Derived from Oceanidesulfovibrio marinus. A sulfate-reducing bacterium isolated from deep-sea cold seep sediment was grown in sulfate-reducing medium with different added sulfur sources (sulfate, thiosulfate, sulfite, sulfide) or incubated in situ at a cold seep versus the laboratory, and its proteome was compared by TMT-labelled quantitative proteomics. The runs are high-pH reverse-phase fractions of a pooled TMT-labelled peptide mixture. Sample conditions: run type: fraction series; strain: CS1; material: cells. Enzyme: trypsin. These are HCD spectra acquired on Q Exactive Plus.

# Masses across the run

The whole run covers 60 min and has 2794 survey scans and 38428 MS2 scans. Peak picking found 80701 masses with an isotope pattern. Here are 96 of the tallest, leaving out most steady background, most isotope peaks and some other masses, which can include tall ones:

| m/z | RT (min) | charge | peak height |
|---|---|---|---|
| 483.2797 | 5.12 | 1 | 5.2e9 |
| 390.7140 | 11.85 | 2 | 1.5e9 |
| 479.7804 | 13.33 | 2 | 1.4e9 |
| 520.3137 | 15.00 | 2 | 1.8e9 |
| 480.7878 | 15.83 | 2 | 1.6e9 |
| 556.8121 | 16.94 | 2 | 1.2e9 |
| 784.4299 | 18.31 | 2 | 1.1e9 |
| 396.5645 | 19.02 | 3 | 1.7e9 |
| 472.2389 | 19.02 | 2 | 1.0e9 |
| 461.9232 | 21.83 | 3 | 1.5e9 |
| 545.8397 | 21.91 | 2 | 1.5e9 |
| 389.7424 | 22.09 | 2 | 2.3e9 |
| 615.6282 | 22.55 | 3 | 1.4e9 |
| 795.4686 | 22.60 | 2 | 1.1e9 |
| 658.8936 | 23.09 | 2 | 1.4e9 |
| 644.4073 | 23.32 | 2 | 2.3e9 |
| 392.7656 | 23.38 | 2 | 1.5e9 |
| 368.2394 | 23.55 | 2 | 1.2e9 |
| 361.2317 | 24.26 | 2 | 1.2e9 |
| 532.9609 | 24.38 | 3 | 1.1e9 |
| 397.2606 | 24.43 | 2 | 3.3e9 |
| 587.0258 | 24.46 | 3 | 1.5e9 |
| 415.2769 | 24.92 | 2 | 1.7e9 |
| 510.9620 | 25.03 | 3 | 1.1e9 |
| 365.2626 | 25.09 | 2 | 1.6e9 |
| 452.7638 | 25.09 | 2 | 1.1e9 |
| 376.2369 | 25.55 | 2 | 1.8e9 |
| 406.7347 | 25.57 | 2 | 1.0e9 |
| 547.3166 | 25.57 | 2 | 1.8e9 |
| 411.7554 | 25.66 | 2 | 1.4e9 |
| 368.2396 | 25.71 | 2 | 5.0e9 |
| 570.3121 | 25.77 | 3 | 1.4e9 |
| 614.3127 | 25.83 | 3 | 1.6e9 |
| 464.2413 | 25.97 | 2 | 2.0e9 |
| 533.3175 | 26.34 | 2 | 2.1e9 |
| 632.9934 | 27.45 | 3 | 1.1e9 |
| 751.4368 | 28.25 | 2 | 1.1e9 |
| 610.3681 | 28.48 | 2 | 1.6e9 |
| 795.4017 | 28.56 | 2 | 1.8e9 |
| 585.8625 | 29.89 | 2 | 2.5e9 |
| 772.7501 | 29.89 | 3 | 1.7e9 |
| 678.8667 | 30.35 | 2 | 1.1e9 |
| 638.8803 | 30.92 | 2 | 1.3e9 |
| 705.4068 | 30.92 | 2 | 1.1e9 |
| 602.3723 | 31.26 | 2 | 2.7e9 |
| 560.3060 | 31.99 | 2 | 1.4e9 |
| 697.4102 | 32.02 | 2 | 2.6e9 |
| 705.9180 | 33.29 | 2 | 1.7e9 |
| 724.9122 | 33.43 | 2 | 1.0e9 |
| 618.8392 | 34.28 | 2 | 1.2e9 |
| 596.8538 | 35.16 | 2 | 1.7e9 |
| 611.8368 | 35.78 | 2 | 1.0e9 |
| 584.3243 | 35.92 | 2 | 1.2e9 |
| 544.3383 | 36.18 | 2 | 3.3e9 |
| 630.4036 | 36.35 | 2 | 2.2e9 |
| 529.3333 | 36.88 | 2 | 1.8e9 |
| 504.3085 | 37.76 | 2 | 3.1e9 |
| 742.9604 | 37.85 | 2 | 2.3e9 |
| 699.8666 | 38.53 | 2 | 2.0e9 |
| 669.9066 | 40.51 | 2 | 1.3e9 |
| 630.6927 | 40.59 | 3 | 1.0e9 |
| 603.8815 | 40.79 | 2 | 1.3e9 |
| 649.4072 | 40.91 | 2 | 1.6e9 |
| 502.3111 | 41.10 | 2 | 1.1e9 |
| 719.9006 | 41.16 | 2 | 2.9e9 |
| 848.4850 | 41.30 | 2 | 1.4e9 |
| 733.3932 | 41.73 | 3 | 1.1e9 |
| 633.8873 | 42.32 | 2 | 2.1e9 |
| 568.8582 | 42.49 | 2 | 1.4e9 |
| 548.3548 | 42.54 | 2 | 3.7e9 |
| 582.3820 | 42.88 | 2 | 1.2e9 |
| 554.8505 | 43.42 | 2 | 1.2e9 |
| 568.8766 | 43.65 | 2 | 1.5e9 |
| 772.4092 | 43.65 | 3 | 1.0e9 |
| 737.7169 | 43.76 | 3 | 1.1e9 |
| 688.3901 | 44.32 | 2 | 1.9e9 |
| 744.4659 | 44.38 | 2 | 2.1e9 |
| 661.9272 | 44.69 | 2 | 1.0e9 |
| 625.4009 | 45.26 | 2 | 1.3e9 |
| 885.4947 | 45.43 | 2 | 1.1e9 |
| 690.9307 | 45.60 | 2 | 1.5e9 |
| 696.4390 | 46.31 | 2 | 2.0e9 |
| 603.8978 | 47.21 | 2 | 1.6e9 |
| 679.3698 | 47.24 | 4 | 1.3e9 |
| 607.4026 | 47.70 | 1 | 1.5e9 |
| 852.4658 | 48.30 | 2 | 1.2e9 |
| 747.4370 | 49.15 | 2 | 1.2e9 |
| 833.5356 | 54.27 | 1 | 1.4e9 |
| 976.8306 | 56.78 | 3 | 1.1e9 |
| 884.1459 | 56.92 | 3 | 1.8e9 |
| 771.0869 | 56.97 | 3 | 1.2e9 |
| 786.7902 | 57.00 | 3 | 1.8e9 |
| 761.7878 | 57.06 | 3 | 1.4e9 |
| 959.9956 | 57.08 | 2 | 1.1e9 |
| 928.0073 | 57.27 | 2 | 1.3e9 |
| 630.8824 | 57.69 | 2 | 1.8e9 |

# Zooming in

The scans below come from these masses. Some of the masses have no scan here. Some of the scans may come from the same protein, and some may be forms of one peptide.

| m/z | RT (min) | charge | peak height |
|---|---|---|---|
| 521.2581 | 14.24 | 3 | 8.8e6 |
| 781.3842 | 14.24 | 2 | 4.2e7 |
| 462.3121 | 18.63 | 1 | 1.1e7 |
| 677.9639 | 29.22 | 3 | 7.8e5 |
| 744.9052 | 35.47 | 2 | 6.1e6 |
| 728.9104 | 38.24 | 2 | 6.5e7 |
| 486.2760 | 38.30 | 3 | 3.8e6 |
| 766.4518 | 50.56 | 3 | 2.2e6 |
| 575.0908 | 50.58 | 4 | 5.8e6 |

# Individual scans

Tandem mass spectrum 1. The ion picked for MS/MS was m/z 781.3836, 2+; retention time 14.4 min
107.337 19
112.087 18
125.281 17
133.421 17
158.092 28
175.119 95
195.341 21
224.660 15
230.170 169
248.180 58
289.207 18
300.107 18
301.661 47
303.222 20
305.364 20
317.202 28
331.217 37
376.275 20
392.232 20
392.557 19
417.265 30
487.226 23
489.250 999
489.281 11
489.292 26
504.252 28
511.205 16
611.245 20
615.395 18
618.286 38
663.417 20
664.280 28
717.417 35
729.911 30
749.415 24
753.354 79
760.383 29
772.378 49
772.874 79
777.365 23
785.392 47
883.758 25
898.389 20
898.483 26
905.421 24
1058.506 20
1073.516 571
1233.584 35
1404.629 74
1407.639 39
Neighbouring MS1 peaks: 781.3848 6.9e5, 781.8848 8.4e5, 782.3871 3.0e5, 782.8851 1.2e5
Best hit: [TMT6plex]-SGDPAQLC[Carbamidomethyl]GNASR, probability 0.95
Labelled peaks:
489.250  b3
1073.516  y10
230.170  tag ion
175.119  y1
772.874  p-NH3 2+
772.378  p-H2O 2+
785.392  b6
504.252  y5
664.280  y6
158.092  y1-NH3
317.202  b1
898.483  b7
905.421  y8
777.365  y7
487.226  y5-NH3
1058.506  b8
112.087  imm R-NH3
289.207  a1

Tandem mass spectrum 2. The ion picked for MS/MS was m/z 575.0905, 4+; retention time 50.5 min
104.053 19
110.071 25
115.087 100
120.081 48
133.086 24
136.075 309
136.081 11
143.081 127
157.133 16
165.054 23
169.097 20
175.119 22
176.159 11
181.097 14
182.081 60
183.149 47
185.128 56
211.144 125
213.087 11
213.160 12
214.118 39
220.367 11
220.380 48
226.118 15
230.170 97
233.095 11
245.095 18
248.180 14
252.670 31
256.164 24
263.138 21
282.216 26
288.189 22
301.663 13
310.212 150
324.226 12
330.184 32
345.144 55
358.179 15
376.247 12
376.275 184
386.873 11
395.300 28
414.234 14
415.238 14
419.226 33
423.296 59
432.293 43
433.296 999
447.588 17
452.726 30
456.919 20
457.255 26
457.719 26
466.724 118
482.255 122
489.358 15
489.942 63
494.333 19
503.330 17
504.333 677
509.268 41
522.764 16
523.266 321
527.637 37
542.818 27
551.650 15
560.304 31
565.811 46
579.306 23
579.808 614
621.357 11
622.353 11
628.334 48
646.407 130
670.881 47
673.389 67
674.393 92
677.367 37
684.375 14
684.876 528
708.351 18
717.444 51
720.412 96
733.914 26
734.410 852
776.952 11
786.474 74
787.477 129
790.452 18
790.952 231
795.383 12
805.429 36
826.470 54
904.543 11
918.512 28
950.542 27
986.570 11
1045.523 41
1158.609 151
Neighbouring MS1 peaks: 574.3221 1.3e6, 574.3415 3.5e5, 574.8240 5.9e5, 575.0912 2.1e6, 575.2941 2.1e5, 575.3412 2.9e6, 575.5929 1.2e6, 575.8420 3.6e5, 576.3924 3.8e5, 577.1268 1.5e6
Best hit: [TMT6plex]-HDPESHLIPLVLAAAAGK[TMT6plex], probability 0.99
Labelled peaks:
433.296  y2
734.410  b11 2+
504.333  y3
579.808  b8 2+
684.876  b10 2+
523.266  b7 2+
790.952  b12 2+
376.275  y1
1158.609  b8
310.212  int PLV
646.407  y5
143.081  int AA
211.144  int IP
482.255  b2
466.724  b6 2+
115.087  int AA-CO
230.170  tag ion
489.942  b11 3+
423.296  int IPLV
185.128  int LA
826.470  b13 2+
717.444  y6
628.334  b9 2+
183.149  int IP-CO
1045.523  b7
214.118  int AAA
527.637  b12 3+
419.226  b9 3+
252.670  y3 2+
457.719  b6-H2O 2+
457.255  b10 3+ M+1
110.071  imm H
256.164  int LAA
579.306  b3
288.189  y4 2+
456.919  b10 3+
494.333  int PLVLA
708.351  b4
157.133  int LA-CO
324.226  int LIP
795.383  b5
213.160  int LV
386.873  b8 3+
622.353  b16 3+
213.087  int DP

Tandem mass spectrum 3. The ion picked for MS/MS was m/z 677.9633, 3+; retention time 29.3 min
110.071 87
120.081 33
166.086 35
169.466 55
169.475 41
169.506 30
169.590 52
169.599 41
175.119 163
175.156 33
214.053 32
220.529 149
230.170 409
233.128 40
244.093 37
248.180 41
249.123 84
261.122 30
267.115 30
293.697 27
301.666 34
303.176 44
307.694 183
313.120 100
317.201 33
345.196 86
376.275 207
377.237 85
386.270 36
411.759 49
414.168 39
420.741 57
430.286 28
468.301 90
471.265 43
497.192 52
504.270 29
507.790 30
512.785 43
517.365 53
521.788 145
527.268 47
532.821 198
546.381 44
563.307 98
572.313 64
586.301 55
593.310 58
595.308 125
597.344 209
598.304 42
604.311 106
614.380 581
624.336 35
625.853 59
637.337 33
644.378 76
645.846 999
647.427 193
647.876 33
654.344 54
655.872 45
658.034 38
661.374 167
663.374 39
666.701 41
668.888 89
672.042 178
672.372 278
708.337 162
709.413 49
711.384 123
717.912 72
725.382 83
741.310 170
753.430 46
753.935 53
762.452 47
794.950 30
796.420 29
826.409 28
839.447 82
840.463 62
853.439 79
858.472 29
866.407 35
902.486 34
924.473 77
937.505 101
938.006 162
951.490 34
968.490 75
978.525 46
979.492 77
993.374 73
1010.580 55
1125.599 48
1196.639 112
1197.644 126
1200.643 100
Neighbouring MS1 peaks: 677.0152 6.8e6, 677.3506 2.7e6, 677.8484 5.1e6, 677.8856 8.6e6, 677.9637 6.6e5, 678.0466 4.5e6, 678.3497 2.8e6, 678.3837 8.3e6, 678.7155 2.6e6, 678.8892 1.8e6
Best hit: [TMT6plex]-YFNAAGADPDMEC[Carbamidomethyl]GER, probability 0.45
Labelled peaks:
230.170  tag ion
175.119  y1
725.382  b4
853.439  b6
924.473  b7
993.374  y8
654.344  b3
497.192  y8 2+
120.081  imm F
796.420  b5

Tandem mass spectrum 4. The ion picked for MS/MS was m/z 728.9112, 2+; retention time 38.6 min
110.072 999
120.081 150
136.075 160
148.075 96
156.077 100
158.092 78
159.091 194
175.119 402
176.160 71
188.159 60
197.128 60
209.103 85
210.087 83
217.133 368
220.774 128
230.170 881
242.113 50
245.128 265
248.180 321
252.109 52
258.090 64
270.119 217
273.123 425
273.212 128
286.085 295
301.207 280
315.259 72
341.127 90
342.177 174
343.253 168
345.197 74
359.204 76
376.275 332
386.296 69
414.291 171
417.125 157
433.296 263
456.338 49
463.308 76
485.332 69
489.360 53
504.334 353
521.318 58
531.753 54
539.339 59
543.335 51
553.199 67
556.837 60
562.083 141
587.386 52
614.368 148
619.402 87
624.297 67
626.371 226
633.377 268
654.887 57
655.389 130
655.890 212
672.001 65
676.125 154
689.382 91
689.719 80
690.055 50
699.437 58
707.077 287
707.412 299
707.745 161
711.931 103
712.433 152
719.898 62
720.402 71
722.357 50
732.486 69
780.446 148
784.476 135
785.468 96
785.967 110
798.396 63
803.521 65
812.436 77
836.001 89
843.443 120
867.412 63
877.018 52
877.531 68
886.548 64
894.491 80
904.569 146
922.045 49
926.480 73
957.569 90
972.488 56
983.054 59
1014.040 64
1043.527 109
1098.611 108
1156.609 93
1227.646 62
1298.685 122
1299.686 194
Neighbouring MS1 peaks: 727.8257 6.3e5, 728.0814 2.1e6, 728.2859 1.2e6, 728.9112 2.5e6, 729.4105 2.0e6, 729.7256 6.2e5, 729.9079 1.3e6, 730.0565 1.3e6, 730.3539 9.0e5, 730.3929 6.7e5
Best hit: [TMT6plex]-AIAELGWQPSR, probability 0.99
Labelled peaks:
230.170  tag ion
175.119  y1
301.207  b1
159.091  imm W
342.177  y3-NH3
414.291  b2
614.368  b4
784.476  b6
273.212  a1
843.443  y7
1043.527  y9
1098.611  b8
1156.609  y10
158.092  y1-NH3
359.204  y3
720.402  p-H2O 2+ M+1
386.296  a2
485.332  b3
719.898  p-H2O 2+
972.488  y8

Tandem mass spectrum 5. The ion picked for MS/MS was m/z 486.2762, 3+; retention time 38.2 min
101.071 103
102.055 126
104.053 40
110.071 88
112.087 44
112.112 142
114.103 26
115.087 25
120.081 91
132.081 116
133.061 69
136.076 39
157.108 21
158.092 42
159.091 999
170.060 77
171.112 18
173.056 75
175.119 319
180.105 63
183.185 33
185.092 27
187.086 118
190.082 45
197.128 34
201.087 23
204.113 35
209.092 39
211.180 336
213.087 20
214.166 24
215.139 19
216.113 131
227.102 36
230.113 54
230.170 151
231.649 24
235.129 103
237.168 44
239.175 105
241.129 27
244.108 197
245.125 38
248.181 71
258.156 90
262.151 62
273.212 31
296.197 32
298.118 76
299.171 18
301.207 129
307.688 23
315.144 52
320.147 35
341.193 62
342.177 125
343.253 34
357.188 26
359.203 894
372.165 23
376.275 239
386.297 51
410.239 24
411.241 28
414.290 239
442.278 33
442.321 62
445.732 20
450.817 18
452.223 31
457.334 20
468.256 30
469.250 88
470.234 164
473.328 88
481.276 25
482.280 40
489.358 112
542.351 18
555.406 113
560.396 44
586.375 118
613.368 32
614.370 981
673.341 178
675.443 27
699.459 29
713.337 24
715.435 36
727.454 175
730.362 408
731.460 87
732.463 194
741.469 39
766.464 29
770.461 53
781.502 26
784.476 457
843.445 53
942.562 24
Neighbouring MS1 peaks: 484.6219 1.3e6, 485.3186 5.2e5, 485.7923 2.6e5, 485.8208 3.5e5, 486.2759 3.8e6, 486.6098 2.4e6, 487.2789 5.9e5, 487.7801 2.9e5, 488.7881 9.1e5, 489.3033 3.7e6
The same neutral mass as scan 4, at another charge and at about the same time. Recurring here: scan 4's b1, b2, b4, b6, y1, y3 and y7.
Best hit: [TMT6plex]-AIAELGWQPSR, probability 0.99
Labelled peaks:
159.091  imm W
614.370  b4
359.203  y3
784.476  b6
730.362  y6
175.119  y1
414.290  b2
244.108  int GW
673.341  y5
727.454  b5
470.234  y4-NH3
230.170  tag ion
216.113  int GW-CO
301.207  b1
102.055  imm E
342.177  y3-NH3
586.375  a4
101.071  imm Q
235.129  y4-H2O 2+
469.250  y4-H2O
180.105  y3 2+
262.151  y2
341.193  y3-H2O
843.445  y7
315.144  int WQ
386.297  a2
112.087  imm R-NH3
158.092  y1-NH3
245.125  y2-NH3
273.212  a1
699.459  a5
766.464  b6-H2O
185.092  int PS
713.337  y6-NH3
201.087  int AE
372.165  int GWQ
157.108  y1-H2O
457.334  a3
171.112  int LG

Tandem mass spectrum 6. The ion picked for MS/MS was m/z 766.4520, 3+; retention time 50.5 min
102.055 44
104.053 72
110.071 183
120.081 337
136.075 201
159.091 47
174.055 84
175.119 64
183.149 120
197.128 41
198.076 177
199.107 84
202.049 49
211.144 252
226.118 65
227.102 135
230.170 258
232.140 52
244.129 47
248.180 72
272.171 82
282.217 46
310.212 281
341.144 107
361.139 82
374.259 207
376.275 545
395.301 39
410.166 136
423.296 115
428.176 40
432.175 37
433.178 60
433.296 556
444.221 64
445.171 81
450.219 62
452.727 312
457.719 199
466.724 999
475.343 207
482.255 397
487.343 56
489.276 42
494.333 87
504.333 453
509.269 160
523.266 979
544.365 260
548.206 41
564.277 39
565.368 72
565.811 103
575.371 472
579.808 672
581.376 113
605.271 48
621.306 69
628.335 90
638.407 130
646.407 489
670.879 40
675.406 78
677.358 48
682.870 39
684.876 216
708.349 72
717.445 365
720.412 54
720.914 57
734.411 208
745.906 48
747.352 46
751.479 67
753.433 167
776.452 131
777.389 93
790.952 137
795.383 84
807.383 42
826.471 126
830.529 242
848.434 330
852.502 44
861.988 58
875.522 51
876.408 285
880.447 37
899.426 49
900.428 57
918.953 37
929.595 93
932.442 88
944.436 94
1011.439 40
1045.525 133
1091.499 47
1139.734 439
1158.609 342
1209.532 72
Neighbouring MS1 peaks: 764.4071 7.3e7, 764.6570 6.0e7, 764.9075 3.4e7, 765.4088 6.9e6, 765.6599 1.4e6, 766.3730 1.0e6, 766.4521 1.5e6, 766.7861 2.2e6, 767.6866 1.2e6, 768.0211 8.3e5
Same neutral mass as scan 2, in a different charge state and at about the same time. Recurring here: scan 2's b11 2+, b12 2+, b13 2+, y1, y2, y3, y5 and y6.
Best hit: [TMT6plex]-HDPESHLIPLVLAAAAGK[TMT6plex], probability 0.99
Labelled peaks:
466.724  b6 2+
523.266  b7 2+
579.808  b8 2+
433.296  y2
376.275  y1
646.407  y5
575.371  y4
504.333  y3
1139.734  y10
482.255  b2
717.445  y6
1158.609  b8
310.212  int PLV
230.170  tag ion
211.144  int IP
830.529  y7
684.876  b10 2+
734.411  b11 2+
457.719  b6-H2O 2+
110.071  imm H
790.952  b12 2+
227.102  int PE
1045.525  b7
826.471  b13 2+
183.149  int IP-CO
423.296  int IPLV
929.595  y8
628.335  b9 2+
932.442  b6
494.333  int PLVLA
795.383  b5
199.107  int PE-CO
565.368  int PLVLAA
708.349  b4
861.988  b14 2+
677.358  int PESHLI
102.055  imm E
564.277  int PESHL

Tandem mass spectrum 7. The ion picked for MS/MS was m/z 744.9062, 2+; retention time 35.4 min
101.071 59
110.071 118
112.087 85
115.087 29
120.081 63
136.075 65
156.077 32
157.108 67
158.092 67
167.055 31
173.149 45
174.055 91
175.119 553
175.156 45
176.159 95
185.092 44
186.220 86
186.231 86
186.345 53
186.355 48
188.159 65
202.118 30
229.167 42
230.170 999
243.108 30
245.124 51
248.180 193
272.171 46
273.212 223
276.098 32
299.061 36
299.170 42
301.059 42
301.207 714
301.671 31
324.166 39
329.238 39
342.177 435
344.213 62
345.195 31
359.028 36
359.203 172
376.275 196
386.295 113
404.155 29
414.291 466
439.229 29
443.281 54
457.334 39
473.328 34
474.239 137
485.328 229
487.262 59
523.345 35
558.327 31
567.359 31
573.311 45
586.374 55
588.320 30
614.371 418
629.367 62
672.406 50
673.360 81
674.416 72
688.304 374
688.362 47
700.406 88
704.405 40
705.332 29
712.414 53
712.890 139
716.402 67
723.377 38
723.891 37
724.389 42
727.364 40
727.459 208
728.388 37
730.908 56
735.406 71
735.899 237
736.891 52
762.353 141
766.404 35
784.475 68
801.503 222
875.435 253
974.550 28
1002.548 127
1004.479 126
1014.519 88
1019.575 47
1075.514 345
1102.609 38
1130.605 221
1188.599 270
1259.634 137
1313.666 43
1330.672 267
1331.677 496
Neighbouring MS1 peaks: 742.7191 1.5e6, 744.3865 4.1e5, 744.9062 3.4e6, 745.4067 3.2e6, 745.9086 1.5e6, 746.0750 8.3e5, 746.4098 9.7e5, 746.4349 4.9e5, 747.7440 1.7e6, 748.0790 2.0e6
Relative to scan 4, the neutral mass is about 31.99 Da heavier. Shared peaks include that scan's b1, b2, b3, b4, b6, y1 and y3. Moved by the same mass: scan 4's b8 to 1130.605, y7 to 875.435, y8 to 1004.479, y9 to 1075.514, y10 to 1188.599.
Best hit: [TMT6plex]-AIAELGW[Dioxidation]QPSR, probability 0.90
Labelled peaks:
230.170  tag ion
301.207  b1
175.119  y1
414.291  b2
342.177  y3-NH3
614.371  b4
688.304  y5-NH3
1075.514  y9
1188.599  y10
875.435  y7
735.899  p-H2O 2+
485.328  b3
273.212  a1
1130.605  b8
727.459  b5
359.203  y3
762.353  y6
1002.548  b7
1004.479  y8
386.295  a2
112.087  imm R-NH3
784.475  b6
158.092  y1-NH3
157.108  y1-H2O
101.071  imm Q
487.262  y4
586.374  a4
245.124  y2-NH3
185.092  int PS
457.334  a3
1102.609  a8
276.098  int GW[Dioxidation]
404.155  int GW[Dioxidation]Q
705.332  y5
974.550  a7

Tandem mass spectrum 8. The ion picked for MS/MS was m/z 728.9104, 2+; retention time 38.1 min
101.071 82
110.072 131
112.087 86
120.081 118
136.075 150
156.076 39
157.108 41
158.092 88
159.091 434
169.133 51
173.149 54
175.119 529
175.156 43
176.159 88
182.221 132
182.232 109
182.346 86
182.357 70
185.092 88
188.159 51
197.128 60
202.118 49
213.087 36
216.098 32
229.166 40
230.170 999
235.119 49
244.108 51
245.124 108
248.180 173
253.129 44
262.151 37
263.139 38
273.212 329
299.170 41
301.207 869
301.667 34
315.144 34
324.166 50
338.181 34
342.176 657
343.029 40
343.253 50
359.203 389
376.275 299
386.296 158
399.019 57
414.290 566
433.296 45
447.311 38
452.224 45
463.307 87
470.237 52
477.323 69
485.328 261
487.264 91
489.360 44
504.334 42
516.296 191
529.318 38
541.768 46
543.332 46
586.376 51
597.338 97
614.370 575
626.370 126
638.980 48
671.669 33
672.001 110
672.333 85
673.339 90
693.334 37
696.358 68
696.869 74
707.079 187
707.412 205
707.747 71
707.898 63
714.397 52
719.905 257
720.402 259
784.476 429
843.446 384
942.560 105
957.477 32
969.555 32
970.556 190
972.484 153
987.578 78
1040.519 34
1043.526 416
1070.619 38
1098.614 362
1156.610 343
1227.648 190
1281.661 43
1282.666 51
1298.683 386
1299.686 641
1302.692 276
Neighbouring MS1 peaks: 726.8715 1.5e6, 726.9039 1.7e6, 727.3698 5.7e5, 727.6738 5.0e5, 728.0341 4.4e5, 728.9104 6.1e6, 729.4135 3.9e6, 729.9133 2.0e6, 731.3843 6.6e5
The same neutral mass as scan 5, in a different charge state and at about the same time. The peaks in common include that scan's b2, b4, b6, y1, y2, y3, y5 and y7.
Best hit: [TMT6plex]-AIAELGWQPSR, probability 0.99
Labelled peaks:
230.170  tag ion
301.207  b1
342.176  y3-NH3
614.370  b4
414.290  b2
175.119  y1
159.091  imm W
784.476  b6
1043.526  y9
359.203  y3
843.446  y7
1098.614  b8
1156.610  y10
273.212  a1
485.328  b3
720.402  p-NH3 2+
719.905  p-H2O 2+
970.556  b7
386.296  a2
972.484  y8
245.124  y2-NH3
942.560  a7
487.264  y4
673.339  y5
158.092  y1-NH3
185.092  int PS
112.087  imm R-NH3
101.071  imm Q
470.237  y4-NH3
586.376  a4
244.108  int GW
157.108  y1-H2O
1070.619  a8
262.151  y2
315.144  int WQ
Another precursor seems to contribute: [TMT6plex]-AIDGQENTWSNIYSK[TMT6plex] [z=3] - y1 376.275, y2 463.307, b3 529.318, y3 626.370, b5 714.397, b7 957.477, y8 1227.648

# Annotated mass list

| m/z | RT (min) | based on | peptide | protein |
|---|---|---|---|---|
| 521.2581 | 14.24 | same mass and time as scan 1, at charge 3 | [TMT6plex]-SGDPAQLC[Carbamidomethyl]GNASR | galE |
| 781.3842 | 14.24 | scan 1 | [TMT6plex]-SGDPAQLC[Carbamidomethyl]GNASR | galE |
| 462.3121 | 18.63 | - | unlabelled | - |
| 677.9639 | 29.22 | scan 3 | [TMT6plex]-YFNAAGADPDMEC[Carbamidomethyl]GER (only a guess) | galE, if the peptide is right |
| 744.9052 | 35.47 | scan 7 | [TMT6plex]-AIAELGW[Dioxidation]QPSR | galE |
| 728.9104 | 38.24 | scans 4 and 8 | [TMT6plex]-AIAELGWQPSR | galE |
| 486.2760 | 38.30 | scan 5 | [TMT6plex]-AIAELGWQPSR | galE |
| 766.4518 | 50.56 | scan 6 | [TMT6plex]-HDPESHLIPLVLAAAAGK[TMT6plex] | galE |
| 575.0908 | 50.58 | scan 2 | [TMT6plex]-HDPESHLIPLVLAAAAGK[TMT6plex] | galE |

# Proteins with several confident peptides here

- Scans 1, 2, 4, 5, 6, 7 and 8: 3 peptides of UDP-glucose 4-epimerase (galE, A0ABX6NNA8). These scans cover residues 187-204 and 286-309 of its 329 residues. Scan 3 may belong here too.